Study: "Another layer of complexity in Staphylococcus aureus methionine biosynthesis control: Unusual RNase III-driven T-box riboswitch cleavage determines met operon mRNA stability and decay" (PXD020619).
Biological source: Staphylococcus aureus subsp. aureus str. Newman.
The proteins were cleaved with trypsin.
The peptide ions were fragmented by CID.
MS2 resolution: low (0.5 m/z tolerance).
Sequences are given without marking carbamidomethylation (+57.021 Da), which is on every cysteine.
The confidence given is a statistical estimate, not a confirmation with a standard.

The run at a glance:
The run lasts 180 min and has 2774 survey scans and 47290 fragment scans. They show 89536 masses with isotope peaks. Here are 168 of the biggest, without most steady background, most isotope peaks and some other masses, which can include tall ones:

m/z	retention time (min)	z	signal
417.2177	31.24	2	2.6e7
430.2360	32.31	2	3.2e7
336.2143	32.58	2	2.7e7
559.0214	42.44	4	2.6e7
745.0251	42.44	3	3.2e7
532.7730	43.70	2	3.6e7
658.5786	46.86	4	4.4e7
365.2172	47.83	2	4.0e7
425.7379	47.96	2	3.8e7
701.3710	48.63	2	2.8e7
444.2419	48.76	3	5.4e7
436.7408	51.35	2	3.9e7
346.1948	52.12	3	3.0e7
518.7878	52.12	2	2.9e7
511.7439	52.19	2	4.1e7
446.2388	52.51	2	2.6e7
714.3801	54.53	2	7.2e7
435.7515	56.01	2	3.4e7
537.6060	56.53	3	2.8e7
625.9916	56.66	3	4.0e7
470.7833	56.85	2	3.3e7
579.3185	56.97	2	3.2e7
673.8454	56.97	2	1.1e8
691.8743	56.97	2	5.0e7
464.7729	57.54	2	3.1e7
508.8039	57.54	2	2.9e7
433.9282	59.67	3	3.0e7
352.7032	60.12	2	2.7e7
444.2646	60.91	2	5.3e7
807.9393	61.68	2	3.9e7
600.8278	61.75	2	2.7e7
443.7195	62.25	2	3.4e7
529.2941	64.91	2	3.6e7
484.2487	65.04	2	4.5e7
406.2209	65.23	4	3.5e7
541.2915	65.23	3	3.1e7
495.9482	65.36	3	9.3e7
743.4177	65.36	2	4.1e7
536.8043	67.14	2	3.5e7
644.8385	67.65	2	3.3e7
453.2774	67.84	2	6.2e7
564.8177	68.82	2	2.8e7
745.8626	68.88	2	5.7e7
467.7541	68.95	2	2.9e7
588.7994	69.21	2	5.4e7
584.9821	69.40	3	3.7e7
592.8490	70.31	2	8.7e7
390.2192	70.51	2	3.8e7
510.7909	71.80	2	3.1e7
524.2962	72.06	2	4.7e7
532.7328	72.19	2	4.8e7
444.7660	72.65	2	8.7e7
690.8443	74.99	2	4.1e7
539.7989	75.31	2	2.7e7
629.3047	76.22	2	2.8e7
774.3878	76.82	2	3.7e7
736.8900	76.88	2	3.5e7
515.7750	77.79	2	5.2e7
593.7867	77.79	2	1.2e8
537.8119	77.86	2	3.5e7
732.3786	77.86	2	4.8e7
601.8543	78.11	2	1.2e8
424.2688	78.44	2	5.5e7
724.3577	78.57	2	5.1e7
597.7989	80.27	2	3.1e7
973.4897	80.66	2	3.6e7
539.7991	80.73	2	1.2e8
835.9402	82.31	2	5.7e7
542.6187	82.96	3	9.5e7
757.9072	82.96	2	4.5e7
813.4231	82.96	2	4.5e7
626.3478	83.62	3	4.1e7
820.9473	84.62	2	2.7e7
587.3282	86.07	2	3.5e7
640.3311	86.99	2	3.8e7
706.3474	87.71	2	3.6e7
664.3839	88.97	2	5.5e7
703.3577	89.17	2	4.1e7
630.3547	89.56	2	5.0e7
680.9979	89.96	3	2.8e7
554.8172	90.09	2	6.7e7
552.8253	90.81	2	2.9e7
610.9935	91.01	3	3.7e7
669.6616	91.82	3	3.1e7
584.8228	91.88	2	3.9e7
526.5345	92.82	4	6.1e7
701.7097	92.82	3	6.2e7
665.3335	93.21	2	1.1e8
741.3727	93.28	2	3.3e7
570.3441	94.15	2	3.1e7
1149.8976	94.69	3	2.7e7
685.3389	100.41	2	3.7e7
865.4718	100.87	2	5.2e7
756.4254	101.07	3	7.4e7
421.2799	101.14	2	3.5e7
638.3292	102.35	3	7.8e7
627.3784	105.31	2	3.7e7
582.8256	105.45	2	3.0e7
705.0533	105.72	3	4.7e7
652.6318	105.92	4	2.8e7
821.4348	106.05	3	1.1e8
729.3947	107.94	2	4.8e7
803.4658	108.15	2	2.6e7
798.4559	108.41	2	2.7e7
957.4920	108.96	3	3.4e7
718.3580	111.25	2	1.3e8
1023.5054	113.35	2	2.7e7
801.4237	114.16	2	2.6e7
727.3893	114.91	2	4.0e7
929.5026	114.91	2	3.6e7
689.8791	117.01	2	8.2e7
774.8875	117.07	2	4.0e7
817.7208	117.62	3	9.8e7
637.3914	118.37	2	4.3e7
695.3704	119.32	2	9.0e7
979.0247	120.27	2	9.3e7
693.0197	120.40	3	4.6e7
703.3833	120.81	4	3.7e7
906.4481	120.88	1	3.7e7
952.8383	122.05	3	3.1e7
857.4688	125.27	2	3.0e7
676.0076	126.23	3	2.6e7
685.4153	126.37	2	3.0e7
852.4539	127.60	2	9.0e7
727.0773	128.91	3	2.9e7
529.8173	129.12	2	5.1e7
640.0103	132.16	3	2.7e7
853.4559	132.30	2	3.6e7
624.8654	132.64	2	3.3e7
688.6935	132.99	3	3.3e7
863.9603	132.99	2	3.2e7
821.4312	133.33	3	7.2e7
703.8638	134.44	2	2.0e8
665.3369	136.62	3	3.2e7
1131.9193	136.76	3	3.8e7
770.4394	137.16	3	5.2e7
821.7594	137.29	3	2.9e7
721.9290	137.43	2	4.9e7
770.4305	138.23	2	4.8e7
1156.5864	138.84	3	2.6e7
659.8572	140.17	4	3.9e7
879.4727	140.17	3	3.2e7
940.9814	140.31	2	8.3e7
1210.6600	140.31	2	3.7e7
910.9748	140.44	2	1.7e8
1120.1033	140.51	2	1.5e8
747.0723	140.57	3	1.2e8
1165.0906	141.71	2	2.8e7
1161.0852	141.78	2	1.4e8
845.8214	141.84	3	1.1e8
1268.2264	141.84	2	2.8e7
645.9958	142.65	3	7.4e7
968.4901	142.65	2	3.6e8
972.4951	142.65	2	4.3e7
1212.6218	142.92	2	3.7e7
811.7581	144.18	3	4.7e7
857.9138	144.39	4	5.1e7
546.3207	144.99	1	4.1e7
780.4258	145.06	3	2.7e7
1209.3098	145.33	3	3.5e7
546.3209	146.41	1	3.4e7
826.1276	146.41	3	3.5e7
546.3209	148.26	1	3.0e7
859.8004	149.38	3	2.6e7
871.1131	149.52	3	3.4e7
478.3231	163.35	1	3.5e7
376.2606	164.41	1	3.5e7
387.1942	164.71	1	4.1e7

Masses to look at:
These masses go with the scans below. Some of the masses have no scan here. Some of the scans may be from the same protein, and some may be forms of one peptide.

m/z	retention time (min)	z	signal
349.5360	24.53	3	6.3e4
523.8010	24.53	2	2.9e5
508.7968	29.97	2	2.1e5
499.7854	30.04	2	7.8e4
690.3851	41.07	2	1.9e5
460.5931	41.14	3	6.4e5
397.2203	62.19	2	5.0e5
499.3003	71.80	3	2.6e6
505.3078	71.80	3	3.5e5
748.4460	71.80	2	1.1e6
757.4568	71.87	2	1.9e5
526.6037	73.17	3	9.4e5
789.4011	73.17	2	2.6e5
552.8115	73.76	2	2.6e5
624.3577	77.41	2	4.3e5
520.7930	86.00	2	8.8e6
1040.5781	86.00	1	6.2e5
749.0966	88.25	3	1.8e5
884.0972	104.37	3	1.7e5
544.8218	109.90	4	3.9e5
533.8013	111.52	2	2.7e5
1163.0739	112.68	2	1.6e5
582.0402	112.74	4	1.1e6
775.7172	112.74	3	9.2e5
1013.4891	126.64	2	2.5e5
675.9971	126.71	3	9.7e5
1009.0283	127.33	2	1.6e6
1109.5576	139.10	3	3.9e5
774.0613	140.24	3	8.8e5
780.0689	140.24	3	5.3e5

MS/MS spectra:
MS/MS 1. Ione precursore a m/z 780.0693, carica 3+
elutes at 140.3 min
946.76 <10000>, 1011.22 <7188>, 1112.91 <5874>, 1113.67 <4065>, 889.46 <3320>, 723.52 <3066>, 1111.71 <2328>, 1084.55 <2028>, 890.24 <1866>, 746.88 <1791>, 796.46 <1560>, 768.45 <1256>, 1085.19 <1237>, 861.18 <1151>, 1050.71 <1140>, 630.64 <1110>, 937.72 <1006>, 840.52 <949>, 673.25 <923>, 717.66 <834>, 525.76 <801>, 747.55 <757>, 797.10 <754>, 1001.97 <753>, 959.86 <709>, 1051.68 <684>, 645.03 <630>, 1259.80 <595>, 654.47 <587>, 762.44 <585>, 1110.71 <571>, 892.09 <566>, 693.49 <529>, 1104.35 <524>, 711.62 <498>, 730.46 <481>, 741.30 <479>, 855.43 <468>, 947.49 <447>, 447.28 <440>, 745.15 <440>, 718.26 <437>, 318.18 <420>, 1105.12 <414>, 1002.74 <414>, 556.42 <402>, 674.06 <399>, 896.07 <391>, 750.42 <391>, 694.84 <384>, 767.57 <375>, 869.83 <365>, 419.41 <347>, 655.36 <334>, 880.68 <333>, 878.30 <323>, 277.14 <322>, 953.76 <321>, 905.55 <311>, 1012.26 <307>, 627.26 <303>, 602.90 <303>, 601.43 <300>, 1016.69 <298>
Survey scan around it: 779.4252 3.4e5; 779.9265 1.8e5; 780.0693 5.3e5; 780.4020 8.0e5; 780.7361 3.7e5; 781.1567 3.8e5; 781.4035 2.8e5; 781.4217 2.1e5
Match: LGFENGEVFR[Label:13C(6)15N(4)]EPLVEFFYK[Label:13C(6)15N(2)] 99%
Labelled peaks: 447.28 b4 | 601.43 b6-NH3 | 645.03 b11^2 | 673.25 y10^2 | 693.49 b12^2 | 717.66 y17-H2O^3 | 723.52 y17^3 or y5-H2O | 730.46 b7-NH3 | 746.88 y11^2 | 796.46 y12^2 | 840.52 y6 | 861.18 y13^2 | 889.46 y14^2 | 937.72 b16^2 or y15-H2O^2 | 946.76 y15^2 | 953.76 y7 | 1011.22 y16^2 or b17^2 | 1050.71 y8 | 1051.68 y8 isotope | 1084.55 y17^2 | 1112.91 y18^2

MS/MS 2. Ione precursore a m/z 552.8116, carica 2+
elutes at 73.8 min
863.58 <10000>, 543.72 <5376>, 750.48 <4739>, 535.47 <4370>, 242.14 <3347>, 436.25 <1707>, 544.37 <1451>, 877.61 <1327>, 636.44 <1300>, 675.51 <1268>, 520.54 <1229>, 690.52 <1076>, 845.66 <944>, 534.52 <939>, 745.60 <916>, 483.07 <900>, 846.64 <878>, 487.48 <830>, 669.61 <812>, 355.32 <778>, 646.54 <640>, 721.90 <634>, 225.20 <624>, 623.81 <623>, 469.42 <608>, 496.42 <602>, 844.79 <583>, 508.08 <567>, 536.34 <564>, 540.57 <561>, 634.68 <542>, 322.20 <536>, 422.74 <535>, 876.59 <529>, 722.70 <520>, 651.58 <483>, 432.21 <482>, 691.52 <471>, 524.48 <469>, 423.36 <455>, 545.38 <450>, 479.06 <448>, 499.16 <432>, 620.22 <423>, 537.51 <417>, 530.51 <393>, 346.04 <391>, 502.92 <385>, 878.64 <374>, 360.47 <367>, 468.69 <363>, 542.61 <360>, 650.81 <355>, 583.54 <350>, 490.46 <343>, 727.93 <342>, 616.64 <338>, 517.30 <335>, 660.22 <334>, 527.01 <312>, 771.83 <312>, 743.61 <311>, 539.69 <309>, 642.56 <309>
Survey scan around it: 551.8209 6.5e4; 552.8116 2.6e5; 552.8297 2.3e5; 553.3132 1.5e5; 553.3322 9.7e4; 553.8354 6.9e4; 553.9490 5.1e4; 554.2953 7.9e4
Match: LQINTVNFR 99%
Labelled peaks: 225.20 b2-NH3 | 242.14 b2 | 322.20 y2 | 355.32 b3 | 436.25 y3 | 469.42 b4 | 487.48 y8-H2O^2 | 535.47 y4 | 536.34 y4 isotope | 543.72 precursor-H2O^2 | 636.44 y5 | 651.58 b6-H2O | 669.61 b6 | 750.48 y6 | 845.66 y7-H2O | 863.58 y7

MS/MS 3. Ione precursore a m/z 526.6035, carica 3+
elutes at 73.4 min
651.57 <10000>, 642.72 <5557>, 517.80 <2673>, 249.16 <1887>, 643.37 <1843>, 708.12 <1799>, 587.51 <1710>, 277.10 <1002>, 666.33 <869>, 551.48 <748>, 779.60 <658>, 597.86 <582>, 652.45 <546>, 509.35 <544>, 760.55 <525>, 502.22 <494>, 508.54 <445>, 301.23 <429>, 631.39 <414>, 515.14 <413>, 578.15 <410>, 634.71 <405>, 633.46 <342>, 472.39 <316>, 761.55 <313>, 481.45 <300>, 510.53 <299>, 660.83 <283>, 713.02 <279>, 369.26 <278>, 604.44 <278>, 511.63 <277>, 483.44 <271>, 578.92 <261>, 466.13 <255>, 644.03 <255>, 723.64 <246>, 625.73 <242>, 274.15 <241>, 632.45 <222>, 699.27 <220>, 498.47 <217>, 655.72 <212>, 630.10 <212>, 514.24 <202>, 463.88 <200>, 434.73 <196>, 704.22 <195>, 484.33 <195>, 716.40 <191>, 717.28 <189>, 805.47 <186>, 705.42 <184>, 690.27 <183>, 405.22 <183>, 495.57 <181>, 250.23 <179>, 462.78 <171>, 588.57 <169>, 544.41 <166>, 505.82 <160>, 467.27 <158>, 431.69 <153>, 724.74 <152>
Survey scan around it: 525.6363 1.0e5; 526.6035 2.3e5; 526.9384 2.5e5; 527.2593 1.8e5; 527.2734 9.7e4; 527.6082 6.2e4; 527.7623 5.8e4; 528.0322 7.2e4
Match: YLQENGIESHFIK 99%
Labelled peaks: 249.16 a2 | 277.10 b2 | 517.80 b9^2 | 587.51 y10^2 | 642.72 y11-H2O^2 or y11-NH3^2 | 651.57 y11^2 | 708.12 y12^2 | 760.55 y6 | 761.55 y6 isotope

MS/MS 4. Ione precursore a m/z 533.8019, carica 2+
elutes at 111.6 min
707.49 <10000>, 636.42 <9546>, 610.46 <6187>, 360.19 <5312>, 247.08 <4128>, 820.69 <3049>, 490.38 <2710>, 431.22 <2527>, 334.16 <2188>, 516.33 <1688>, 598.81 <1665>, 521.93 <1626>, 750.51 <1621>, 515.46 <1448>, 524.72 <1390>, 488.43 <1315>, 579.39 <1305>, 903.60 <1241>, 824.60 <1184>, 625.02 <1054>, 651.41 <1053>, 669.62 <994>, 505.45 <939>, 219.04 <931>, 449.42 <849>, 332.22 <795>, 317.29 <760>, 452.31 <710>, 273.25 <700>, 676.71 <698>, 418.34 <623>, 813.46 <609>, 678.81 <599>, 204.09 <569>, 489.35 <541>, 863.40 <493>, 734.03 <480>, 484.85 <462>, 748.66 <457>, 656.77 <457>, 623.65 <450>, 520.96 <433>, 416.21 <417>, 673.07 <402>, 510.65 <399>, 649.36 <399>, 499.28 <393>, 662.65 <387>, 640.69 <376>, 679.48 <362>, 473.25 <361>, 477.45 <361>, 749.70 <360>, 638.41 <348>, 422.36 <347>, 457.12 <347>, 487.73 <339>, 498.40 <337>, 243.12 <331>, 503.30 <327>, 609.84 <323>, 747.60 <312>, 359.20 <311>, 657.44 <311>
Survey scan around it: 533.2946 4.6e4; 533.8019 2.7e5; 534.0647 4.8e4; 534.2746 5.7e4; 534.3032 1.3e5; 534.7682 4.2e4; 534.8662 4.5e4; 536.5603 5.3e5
Match: no confident match

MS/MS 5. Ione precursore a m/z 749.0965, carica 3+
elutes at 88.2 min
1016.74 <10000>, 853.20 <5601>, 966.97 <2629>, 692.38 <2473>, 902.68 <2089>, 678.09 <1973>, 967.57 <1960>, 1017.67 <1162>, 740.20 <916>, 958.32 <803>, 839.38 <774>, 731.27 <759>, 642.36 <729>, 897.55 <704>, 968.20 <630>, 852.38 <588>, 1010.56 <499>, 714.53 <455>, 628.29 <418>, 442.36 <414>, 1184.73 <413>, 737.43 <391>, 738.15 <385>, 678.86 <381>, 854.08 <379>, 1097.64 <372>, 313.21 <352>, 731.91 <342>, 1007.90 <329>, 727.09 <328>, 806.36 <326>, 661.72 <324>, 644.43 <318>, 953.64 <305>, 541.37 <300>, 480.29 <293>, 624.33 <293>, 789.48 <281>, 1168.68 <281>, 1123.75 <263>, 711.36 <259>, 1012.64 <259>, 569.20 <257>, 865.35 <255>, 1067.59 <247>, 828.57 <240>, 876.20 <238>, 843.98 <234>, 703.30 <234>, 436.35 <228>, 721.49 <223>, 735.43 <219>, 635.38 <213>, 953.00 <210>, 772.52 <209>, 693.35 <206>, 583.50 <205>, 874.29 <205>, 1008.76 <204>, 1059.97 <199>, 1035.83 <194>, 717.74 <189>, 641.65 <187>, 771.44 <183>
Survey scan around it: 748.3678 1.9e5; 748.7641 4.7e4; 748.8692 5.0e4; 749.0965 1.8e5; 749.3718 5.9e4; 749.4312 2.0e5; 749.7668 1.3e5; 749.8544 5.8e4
Match: NVVEVPVADGIK[Label:13C(6)15N(2)]R[Label:13C(6)15N(4)]PEELINK[Label:13C(6)15N(2)] 85%
Labelled peaks: 313.21 b3 | 442.36 b4 | 541.37 b5 | 678.09 y18^3 | 737.43 b7 | 853.20 y15^2 | 876.20 b16^2 | 902.68 y16^2 | 958.32 y17-H2O^2 | 966.97 y17^2 | 1016.74 y8 or y18^2

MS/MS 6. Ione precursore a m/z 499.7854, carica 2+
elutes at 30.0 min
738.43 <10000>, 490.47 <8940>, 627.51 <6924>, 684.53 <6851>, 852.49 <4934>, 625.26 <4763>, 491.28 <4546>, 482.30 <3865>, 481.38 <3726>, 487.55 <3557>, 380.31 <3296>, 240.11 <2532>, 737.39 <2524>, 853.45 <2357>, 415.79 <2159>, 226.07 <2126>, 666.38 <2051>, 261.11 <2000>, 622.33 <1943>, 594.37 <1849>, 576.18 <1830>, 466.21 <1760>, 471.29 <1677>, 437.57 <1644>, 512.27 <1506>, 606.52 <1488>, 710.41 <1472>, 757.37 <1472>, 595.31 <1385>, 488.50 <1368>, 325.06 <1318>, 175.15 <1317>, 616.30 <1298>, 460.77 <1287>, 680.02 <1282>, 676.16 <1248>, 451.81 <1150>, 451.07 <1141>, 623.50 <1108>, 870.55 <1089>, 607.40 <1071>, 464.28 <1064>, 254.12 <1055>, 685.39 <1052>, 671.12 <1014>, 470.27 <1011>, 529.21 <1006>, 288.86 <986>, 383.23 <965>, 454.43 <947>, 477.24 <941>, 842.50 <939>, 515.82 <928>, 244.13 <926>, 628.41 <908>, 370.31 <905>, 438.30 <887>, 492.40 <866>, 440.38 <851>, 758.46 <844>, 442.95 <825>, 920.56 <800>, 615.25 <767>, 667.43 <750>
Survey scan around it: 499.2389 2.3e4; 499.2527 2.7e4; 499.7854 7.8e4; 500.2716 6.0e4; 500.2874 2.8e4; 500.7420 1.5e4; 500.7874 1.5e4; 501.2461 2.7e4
Match: RPEELINK 99%
Labelled peaks: 244.13 y2-NH3 or y4^2 | 254.12 b2 | 261.11 y2 | 383.23 b3 | 470.27 y4-NH3 | 490.47 precursor-H2O^2 | 512.27 b4 | 616.30 y5 | 625.26 b5 | 738.43 b6 | 842.50 y7 | 852.49 b7 | 853.45 b7 isotope

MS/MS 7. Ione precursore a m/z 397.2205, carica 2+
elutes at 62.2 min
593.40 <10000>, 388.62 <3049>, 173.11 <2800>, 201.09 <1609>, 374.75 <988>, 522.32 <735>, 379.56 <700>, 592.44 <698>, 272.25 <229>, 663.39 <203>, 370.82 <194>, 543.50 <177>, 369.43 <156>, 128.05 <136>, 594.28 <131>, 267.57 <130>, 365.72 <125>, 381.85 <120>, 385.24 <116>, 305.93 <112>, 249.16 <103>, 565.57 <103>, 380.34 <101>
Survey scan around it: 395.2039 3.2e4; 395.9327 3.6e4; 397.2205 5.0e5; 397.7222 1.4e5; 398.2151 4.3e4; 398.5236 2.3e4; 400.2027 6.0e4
Match: SIAGYFK[Label:13C(6)15N(2)] 40%
Labelled peaks: 173.11 a2 | 201.09 b2 | 272.25 b3 | 388.62 precursor-H2O^2 | 522.32 y4 | 593.40 y5 | 594.28 y5 isotope

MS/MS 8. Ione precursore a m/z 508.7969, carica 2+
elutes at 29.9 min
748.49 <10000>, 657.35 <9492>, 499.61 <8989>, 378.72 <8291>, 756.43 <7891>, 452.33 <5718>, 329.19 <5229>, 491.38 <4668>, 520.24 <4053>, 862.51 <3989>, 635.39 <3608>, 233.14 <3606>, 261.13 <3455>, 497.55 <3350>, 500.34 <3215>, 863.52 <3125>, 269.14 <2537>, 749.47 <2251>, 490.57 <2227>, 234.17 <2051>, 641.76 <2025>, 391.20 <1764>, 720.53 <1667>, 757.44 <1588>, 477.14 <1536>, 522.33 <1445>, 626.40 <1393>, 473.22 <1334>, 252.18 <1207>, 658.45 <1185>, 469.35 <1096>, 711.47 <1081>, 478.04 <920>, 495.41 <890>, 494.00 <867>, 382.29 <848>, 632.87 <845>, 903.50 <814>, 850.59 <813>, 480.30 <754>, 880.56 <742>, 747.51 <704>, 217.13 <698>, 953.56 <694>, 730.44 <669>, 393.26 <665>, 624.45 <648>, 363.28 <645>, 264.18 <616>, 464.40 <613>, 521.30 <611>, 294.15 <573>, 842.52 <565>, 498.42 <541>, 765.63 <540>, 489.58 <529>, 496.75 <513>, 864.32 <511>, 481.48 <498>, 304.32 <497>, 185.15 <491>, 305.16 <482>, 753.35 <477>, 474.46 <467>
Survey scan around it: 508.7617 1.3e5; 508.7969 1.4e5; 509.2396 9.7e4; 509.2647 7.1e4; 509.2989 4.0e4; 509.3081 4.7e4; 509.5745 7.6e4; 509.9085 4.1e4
Match: R[Label:13C(6)15N(4)]PEELINK[Label:13C(6)15N(2)] 99%
Labelled peaks: 252.18 y2-NH3 | 264.18 b2 | 269.14 y2 | 382.29 y3 | 393.26 b3 | 495.41 y4 | 499.61 precursor-H2O^2 | 522.33 b4 | 624.45 y5 | 635.39 b5 | 730.44 b6-H2O | 748.49 b6 | 749.47 b6 isotope | 753.35 y6 | 850.59 y7 | 862.51 b7

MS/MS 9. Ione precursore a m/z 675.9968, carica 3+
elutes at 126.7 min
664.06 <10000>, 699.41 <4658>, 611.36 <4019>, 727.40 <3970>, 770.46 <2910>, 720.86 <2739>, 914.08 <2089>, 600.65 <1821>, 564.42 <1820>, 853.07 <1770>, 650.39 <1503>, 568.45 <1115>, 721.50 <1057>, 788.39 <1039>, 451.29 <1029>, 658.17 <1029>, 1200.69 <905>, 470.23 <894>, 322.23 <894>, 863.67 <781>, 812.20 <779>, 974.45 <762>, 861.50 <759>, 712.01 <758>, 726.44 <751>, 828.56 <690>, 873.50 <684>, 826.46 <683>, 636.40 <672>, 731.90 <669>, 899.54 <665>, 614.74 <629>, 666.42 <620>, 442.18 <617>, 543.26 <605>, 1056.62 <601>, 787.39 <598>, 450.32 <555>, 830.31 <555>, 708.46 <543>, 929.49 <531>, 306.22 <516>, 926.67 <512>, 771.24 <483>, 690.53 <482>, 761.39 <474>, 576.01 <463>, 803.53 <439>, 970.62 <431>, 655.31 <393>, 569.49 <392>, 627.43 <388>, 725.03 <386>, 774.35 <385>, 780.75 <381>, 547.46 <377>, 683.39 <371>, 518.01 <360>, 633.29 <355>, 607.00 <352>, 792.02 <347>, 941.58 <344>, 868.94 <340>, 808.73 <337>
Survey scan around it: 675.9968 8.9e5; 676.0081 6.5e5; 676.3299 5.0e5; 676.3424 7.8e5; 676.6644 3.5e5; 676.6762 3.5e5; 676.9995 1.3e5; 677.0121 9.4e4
Match: ADVDKAVEAADDVYLEFR 99%
Labelled peaks: 322.23 y2 | 450.32 b9^2 | 451.29 y3 | 564.42 y4 or y9^2 | 600.65 b12^2 | 650.39 b13^2 | 664.06 y11^2 | 699.41 b7 | 727.40 y5 | 731.90 b14^2 | 788.39 b15^2 | 826.46 y6 | 828.56 b8 | 853.07 b16^2 | 899.54 b9 | 926.67 b17^2 | 941.58 y7 | 970.62 b10 | 1056.62 y8 | 1200.69 b12

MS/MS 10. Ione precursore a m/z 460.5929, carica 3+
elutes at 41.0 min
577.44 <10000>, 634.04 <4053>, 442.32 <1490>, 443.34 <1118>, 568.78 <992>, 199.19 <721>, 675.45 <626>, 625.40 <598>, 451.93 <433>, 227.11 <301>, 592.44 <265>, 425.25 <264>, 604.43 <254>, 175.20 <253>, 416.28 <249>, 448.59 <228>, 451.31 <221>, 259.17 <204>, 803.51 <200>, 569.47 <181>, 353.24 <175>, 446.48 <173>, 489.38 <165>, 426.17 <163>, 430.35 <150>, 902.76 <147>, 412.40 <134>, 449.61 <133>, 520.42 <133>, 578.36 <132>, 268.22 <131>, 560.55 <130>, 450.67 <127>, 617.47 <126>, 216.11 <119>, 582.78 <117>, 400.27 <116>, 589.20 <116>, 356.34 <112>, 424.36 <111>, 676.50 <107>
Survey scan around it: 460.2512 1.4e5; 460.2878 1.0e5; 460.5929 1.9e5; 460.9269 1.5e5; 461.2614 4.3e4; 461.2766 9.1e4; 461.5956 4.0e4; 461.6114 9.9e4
Match: IINHVQADQITK 99%
Labelled peaks: 199.19 a2 | 227.11 b2 | 451.93 y8^2 | 568.78 y10-NH3^2 or y10-H2O^2 | 577.44 b5 or y10^2 | 604.43 y5 | 634.04 y11^2 | 675.45 y6 | 676.50 y6 isotope | 803.51 y7

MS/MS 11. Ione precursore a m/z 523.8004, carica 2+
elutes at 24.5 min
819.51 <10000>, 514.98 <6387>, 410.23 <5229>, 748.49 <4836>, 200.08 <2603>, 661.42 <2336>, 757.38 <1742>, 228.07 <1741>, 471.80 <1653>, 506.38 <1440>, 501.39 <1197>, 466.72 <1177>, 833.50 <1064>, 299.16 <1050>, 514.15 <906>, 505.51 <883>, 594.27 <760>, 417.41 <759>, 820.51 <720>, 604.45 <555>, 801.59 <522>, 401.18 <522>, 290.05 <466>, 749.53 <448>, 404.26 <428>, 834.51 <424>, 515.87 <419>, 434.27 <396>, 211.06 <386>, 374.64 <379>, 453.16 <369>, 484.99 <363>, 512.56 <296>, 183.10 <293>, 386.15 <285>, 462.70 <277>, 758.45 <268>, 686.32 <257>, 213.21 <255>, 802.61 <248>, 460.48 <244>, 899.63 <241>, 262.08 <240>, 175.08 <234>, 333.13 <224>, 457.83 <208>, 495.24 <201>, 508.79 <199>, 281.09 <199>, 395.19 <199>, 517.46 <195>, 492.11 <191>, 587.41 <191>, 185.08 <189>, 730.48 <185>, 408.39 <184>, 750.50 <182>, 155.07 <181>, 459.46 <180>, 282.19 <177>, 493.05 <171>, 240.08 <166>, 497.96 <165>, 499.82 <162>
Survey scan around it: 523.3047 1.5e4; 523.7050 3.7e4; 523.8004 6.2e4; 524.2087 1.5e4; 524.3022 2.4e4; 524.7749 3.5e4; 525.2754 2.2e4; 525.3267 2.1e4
Match: NIASGSITKR 99%
Labelled peaks: 175.08 y1 | 200.08 a2 | 211.06 b2-NH3 | 228.07 b2 | 299.16 b3 | 386.15 b4 | 404.26 y3 | 410.23 y8^2 | 466.72 y9^2 | 514.98 precursor-H2O^2 | 604.45 y5 | 661.42 y6 | 748.49 y7 | 749.53 y7 isotope | 819.51 y8 | 820.51 y8 isotope

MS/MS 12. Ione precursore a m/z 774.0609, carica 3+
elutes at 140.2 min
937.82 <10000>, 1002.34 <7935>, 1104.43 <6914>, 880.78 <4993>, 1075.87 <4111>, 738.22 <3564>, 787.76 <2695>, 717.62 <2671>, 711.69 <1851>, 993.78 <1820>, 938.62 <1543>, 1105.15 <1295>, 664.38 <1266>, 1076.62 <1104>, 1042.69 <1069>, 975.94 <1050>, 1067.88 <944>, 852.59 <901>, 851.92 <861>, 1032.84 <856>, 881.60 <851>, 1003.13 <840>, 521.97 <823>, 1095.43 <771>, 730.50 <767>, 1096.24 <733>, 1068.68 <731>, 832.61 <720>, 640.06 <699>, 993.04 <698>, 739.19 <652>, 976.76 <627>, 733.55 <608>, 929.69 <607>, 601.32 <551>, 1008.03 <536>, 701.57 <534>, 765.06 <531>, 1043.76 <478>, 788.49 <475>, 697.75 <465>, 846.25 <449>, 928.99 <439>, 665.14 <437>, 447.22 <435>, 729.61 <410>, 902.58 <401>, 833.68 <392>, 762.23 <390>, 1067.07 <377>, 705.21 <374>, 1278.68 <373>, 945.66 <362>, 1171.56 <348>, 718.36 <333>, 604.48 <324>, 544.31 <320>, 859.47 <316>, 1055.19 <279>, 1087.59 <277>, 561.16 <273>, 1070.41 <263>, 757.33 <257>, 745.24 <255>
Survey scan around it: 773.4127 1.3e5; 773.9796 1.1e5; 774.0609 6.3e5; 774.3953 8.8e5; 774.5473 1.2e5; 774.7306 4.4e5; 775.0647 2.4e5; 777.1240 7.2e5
Relative to scan 1, the neutral mass is about 18.03 Da lighter. The peaks in common include scan 1's b4. Shifted by that mass, divided by the ion's charge: scan 1's y10^2 to 664.38, y11^2 to 738.22, y12^2 to 787.76, y13^2 to 851.92, y14^2 to 880.78.
Match: LGFENGEVFREPLVEFFYK 99%
Labelled peaks: 447.22 b4 | 521.97 y8^2 | 544.31 b5-NH3 | 561.16 b5 | 601.32 b6-NH3 | 604.48 y4 | 640.06 b11^2 | 664.38 y10^2 | 717.62 y17^3 | 733.55 y5 | 738.22 y11^2 | 787.76 y12^2 | 832.61 y6 | 833.68 y6 isotope | 846.25 b8 | 851.92 y13^2 | 880.78 y14^2 | 937.82 y15^2 | 945.66 y7 | 1002.34 y16^2 | 1042.69 y8 | 1043.76 y8 isotope | 1075.87 y17^2 | 1087.59 b18^2 | 1104.43 y18^2 | 1171.56 y9 | 1278.68 b11

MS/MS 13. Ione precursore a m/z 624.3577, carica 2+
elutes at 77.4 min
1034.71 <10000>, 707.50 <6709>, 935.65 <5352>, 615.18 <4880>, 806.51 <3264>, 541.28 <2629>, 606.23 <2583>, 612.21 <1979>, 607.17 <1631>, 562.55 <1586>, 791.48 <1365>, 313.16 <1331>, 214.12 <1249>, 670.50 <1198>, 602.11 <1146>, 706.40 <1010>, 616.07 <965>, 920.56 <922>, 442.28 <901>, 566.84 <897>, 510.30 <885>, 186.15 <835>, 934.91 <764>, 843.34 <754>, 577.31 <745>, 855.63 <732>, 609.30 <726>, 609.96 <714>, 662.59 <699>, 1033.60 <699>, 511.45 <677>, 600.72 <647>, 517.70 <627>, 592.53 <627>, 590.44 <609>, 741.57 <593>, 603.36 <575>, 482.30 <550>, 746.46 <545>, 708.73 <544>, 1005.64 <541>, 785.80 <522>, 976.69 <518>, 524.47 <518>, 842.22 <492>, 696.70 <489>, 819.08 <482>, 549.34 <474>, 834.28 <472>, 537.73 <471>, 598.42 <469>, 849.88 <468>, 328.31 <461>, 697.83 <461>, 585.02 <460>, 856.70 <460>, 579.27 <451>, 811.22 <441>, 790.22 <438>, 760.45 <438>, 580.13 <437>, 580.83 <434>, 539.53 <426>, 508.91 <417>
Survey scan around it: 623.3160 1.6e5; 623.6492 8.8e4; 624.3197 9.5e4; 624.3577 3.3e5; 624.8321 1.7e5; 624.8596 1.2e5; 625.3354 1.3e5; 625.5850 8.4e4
Against scan 5, this peptide measures about 997.57 Da lighter. Shared peaks include scan 5's b3, b4 and b5.
Match: NVVEVPVADGIK[Label:13C(6)15N(2)] 99%
Labelled peaks: 186.15 a2 | 214.12 b2 | 313.16 b3 | 442.28 b4 | 541.28 b5 | 615.18 precursor-H2O^2 | 707.50 y7 | 791.48 b8-NH3 | 806.51 y8 | 935.65 y9 | 1034.71 y10

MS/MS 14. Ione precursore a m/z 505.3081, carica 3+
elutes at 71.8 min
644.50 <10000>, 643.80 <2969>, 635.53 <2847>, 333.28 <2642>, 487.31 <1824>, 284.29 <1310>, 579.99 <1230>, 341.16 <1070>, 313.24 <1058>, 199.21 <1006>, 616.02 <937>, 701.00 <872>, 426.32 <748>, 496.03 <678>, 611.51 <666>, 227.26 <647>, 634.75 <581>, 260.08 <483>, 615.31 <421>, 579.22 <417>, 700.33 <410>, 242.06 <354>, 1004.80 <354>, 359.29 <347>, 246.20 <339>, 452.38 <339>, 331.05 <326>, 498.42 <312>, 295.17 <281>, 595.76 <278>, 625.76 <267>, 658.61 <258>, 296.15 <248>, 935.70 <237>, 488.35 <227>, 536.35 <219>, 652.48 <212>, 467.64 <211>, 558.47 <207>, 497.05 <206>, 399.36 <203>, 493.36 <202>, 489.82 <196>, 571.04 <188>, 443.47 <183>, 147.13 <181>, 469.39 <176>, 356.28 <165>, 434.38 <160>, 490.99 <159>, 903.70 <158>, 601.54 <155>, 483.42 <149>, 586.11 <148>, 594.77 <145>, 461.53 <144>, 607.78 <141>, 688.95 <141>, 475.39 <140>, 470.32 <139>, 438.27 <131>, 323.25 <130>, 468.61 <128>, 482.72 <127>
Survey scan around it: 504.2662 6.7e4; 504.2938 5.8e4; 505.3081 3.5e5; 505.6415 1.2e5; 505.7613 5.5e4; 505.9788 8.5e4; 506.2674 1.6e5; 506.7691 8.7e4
Match: LLESK[Label:13C(6)15N(2)]PVQIVDVR[Label:13C(6)15N(4)] 99%
Labelled peaks: 199.21 a2 | 227.26 b2 | 284.29 y2 | 399.36 y3 | 452.38 b8^2 | 498.42 y4 | 536.35 y9^2 | 558.47 b10^2 | 579.99 y10^2 | 611.51 y5 | 616.02 b11^2 | 635.53 y11-H2O^2 | 644.50 y11^2 | 701.00 y12^2 | 935.70 y8

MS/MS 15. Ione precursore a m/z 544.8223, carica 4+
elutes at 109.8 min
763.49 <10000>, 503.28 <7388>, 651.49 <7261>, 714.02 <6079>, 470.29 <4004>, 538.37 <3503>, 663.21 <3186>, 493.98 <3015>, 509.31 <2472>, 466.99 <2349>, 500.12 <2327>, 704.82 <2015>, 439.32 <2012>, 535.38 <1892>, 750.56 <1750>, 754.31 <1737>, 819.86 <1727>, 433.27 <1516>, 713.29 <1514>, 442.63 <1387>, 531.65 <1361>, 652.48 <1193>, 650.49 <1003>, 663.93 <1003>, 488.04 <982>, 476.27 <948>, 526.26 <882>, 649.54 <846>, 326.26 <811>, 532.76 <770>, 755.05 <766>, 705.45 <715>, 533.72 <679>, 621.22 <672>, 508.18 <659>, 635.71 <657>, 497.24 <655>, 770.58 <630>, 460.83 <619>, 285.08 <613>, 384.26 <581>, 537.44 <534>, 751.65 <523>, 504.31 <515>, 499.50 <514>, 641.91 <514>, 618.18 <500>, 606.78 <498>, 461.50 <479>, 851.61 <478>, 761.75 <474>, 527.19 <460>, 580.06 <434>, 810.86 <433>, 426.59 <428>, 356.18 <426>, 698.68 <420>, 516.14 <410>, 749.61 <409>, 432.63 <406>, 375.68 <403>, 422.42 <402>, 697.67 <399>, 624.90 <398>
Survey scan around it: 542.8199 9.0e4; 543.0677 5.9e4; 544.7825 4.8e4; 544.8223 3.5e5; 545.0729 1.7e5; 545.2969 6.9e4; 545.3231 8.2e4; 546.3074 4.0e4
Match: not identified

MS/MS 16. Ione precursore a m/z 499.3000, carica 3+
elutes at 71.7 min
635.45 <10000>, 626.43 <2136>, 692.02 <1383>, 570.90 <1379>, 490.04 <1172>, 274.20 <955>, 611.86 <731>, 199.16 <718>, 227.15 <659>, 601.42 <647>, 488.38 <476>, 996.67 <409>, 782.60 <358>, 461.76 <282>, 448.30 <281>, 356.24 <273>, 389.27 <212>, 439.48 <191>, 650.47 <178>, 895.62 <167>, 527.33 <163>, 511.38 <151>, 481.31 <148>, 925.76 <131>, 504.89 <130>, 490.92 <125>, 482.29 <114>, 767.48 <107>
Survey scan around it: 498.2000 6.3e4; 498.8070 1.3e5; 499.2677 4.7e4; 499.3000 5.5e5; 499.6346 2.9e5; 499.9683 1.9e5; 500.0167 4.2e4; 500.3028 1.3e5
Compared with scan 14, this peptide measures about 18.02 Da lighter. Shared peaks include that scan's b2. Moved by the same mass, divided by the ion's charge: scan 14's y10^2 to 570.90, y11^2 to 635.45, y12^2 to 692.02.
Match: LLESKPVQIVDVR 99%
Labelled peaks: 199.16 a2 | 227.15 b2 | 274.20 y2 | 356.24 b3 | 389.27 y3 | 448.30 b8^2 | 461.76 y12^3 | 488.38 y4 | 570.90 y10^2 | 601.42 y5 | 611.86 b11^2 | 626.43 y11-H2O^2 | 635.45 y11^2 | 692.02 y12^2 | 767.48 b7 | 895.62 b8

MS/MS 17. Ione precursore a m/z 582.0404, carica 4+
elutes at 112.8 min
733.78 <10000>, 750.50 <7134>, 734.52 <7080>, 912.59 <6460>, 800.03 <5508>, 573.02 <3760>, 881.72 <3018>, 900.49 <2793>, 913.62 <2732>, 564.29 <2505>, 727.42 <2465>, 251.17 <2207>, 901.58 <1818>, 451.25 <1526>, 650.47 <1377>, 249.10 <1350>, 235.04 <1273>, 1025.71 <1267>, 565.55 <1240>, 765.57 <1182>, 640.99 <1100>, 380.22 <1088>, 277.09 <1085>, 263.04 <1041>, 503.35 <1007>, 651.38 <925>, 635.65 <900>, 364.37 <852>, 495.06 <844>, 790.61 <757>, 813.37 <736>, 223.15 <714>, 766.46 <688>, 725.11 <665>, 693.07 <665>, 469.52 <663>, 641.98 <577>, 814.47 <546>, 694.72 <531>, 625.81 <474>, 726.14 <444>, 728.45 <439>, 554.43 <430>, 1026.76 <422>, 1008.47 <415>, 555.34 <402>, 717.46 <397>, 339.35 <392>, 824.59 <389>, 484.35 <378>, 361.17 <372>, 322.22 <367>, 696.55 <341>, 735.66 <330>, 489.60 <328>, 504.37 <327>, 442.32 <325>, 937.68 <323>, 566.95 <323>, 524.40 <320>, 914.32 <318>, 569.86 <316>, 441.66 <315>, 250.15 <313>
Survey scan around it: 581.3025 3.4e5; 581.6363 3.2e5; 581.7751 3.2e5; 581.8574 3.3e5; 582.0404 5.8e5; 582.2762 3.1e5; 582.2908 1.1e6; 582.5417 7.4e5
Compared with scan 9, this peptide measures about 299.16 Da heavier. Recurring here: that scan's y2, y3 and y5. Moved by the same mass, divided by the ion's charge: that scan's b12^2 to 750.50 (b15^2 here), b13^2 to 800.03 (b16^2 here), b14^2 to 881.72 (b17^2 here), y11^2 to 813.37 (y14^2 here).
Match: GNKADVDKAVEAADDVYLEFR 99%
Labelled peaks: 322.22 y2 | 364.37 y5^2 | 451.25 y3 | 564.29 y4 or b11^2 | 635.65 b13^2 | 693.07 b14^2 | 727.42 y5 | 728.45 y5 isotope | 750.50 b15^2 | 800.03 b16^2 | 813.37 y14^2 | 881.72 b17^2

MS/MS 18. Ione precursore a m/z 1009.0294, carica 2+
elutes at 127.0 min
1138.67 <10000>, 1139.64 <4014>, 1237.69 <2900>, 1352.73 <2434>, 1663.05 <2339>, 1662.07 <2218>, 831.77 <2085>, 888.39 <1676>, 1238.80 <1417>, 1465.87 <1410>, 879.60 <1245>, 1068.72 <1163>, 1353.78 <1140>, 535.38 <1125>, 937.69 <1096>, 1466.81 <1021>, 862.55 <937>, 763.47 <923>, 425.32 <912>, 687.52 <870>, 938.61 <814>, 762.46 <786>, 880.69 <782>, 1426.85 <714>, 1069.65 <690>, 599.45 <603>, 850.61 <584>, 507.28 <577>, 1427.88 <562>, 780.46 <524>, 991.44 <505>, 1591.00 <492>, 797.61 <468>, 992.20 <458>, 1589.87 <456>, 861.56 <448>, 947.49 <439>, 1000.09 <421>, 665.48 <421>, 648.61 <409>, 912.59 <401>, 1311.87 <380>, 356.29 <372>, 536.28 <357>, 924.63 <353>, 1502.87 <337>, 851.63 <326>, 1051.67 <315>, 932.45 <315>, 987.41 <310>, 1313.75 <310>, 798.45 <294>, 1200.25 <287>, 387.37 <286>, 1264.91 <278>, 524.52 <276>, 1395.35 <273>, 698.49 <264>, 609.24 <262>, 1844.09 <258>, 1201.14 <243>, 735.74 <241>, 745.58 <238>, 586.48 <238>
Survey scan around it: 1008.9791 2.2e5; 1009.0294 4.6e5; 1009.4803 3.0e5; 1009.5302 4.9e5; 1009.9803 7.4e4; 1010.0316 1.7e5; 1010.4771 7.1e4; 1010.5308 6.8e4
Match: unknown

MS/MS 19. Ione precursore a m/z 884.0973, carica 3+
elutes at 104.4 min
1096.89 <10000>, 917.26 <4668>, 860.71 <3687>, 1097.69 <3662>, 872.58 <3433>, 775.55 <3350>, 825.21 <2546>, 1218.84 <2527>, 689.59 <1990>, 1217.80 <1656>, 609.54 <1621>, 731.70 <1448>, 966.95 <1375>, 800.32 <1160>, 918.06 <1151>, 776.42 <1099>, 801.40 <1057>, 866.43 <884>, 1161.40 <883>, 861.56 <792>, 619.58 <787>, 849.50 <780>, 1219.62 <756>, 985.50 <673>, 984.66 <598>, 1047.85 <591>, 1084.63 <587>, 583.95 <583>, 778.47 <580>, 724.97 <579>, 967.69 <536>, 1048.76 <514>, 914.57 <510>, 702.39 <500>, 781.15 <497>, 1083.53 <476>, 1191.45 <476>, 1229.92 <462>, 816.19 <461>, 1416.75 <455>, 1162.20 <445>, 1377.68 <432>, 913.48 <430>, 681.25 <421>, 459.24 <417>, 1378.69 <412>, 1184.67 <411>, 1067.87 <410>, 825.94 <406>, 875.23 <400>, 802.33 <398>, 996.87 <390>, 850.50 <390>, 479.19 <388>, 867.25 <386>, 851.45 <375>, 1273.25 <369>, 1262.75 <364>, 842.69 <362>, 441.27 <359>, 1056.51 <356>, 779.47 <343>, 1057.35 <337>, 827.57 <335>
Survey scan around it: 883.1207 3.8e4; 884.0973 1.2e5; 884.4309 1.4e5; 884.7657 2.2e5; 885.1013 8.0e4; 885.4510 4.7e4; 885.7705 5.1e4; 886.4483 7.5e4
Match: QSNEPYVLAVTACPTGIAHTYMAR 99%
Labelled peaks: 441.27 b4-H2O | 459.24 b4 | 609.54 y11^2 | 689.59 y12^2 | 724.97 y13^2 | 731.70 y20^3 | 775.55 y14^2 | 778.47 y6 | 779.47 y6 isotope | 800.32 b7-H2O | 825.21 y15^2 | 849.50 y7 | 850.50 y7 isotope | 860.71 y16^2 | 913.48 b8-H2O | 917.26 y17^2 | 966.95 y18^2 | 985.50 b9-NH3 | 1083.53 b10-H2O | 1084.63 b10-NH3 | 1096.89 y20^2 | 1161.40 y21^2 | 1184.67 b11-H2O | 1217.80 y11 | 1377.68 y12 | 1378.69 y12 isotope

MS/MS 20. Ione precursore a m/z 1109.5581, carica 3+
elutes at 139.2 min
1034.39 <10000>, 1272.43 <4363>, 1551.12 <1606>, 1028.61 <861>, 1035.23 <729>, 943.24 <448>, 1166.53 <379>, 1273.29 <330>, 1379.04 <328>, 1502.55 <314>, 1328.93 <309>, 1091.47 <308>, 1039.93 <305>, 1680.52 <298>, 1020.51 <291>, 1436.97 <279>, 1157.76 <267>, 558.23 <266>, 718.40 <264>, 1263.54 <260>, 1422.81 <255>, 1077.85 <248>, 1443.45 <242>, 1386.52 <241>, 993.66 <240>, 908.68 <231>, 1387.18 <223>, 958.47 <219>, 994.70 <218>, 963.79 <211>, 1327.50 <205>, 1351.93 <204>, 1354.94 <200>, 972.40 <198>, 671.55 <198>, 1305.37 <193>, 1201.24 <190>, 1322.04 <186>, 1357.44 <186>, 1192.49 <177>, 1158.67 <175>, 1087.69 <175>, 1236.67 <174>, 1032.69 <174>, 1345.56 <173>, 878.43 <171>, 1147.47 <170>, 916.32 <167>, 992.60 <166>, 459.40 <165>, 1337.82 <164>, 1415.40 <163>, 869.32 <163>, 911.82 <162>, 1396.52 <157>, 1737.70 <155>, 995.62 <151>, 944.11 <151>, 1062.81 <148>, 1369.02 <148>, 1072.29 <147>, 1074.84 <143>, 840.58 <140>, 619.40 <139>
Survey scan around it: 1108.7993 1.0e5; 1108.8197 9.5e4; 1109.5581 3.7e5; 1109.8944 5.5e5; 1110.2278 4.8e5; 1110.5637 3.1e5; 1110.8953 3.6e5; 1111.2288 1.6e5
Match: LIPMDTIPDNLNSFNKNEIYYIVCAGGVR 99%
Labelled peaks: 718.40 y7 | 958.47 y25^3 | 1034.39 y27^3 | 1272.43 y22^2 | 1328.93 y23^2 | 1379.04 y24^2 | 1436.97 y25^2 | 1502.55 y26^2 | 1551.12 y27^2

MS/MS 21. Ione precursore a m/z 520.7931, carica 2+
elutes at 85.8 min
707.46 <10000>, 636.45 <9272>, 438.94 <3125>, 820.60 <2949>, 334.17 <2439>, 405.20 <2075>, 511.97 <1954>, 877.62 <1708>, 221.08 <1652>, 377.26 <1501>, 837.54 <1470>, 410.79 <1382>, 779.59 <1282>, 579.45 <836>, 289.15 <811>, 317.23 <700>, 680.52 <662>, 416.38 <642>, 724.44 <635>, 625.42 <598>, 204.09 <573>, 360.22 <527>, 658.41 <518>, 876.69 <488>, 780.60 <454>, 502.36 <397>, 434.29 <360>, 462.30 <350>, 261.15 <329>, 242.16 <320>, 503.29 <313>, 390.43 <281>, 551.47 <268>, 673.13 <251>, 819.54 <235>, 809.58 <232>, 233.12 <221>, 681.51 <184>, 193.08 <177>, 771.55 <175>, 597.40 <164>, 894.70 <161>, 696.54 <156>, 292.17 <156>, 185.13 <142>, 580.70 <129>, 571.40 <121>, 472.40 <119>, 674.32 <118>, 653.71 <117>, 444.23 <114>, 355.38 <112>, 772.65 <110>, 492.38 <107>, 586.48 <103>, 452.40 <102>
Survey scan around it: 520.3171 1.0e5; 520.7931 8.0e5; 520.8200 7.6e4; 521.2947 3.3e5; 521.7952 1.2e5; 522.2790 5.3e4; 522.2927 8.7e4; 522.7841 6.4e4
Match: YGLAGYVIGK 99%
Labelled peaks: 221.08 b2 | 334.17 b3 | 377.26 a4 | 405.20 b4 | 410.79 y8^2 | 416.38 y4 | 434.29 a5 | 462.30 b5 | 511.97 precursor-H2O^2 | 579.45 y5 | 625.42 b6 | 636.45 y6 | 707.46 y7 | 724.44 b7 | 809.58 a8 | 819.54 b8-H2O | 820.60 y8 | 837.54 b8 | 877.62 y9

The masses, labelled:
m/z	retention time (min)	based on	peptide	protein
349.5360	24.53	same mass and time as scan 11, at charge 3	NIASGSITKR	purC
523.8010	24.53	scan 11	NIASGSITKR	purC
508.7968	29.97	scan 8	R[Label:13C(6)15N(4)]PEELINK[Label:13C(6)15N(2)]	fruA
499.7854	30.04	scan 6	RPEELINK	fruA
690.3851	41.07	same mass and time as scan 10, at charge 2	IINHVQADQITK	Uncharacterized protein (A0A0H3KI57)
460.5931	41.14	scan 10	IINHVQADQITK	Uncharacterized protein (A0A0H3KI57)
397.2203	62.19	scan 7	SIAGYFK[Label:13C(6)15N(2)] (only a guess)	SAV2122, if the peptide is right
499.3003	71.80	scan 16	LLESKPVQIVDVR	Uncharacterized protein (A0A0H3K8U3)
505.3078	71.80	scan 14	LLESK[Label:13C(6)15N(2)]PVQIVDVR[Label:13C(6)15N(4)]	Uncharacterized protein (A0A0H3K8U3)
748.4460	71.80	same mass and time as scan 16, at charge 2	LLESKPVQIVDVR	Uncharacterized protein (A0A0H3K8U3)
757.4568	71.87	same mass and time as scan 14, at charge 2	LLESK[Label:13C(6)15N(2)]PVQIVDVR[Label:13C(6)15N(4)]	Uncharacterized protein (A0A0H3K8U3)
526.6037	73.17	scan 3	YLQENGIESHFIK	purC
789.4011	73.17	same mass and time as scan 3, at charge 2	YLQENGIESHFIK	purC
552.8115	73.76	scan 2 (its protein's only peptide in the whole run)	LQINTVNFR	trmD (rests on one peptide)
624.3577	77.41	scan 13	NVVEVPVADGIK[Label:13C(6)15N(2)]	fruA
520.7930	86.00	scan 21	YGLAGYVIGK	SAV2122
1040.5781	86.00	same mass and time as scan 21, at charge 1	YGLAGYVIGK	SAV2122
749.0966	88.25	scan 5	NVVEVPVADGIK[Label:13C(6)15N(2)]R[Label:13C(6)15N(4)]PEELINK[Label:13C(6)15N(2)]	fruA
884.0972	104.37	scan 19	QSNEPYVLAVTACPTGIAHTYMAR	fruA
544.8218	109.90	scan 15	unknown	-
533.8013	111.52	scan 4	unknown	-
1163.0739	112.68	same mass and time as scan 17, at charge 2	GNKADVDKAVEAADDVYLEFR	SAV2122
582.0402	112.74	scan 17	GNKADVDKAVEAADDVYLEFR	SAV2122
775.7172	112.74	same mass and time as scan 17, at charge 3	GNKADVDKAVEAADDVYLEFR	SAV2122
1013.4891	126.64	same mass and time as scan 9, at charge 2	ADVDKAVEAADDVYLEFR	SAV2122
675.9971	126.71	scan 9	ADVDKAVEAADDVYLEFR	SAV2122
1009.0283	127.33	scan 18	unknown	-
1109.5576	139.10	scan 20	LIPMDTIPDNLNSFNKNEIYYIVCAGGVR	Uncharacterized protein (A0A0H3K8U3)
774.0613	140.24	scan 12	LGFENGEVFREPLVEFFYK	purC
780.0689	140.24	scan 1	LGFENGEVFR[Label:13C(6)15N(4)]EPLVEFFYK[Label:13C(6)15N(2)]	purC

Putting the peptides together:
- Scans 1, 3, 11 and 12: 3 peptides of Phosphoribosylaminoimidazole-succinocarboxamide synthase (purC, A6QFS5). These scans cover residues 57-69 and 92-120 of its 234 residues.
- Scans 5, 6, 8, 13 and 19: 4 peptides of Fructose specific permease (fruA, A0A0H3K6P9). These scans cover residues 175-198 and 254-273 of its 652 residues.
- Scans 9, 17 and 21: 3 peptides of Putative aldehyde dehydrogenase (SAV2122, Q99SD6). These scans cover residues 39-59 and 405-414 of its 475 residues. Scan 7 may belong here too.
- Scans 14, 16 and 20: 2 peptides of Uncharacterized protein (NWMN_1650, A0A0H3K8U3). These scans cover residues 13-25 and 40-68 of its 103 residues.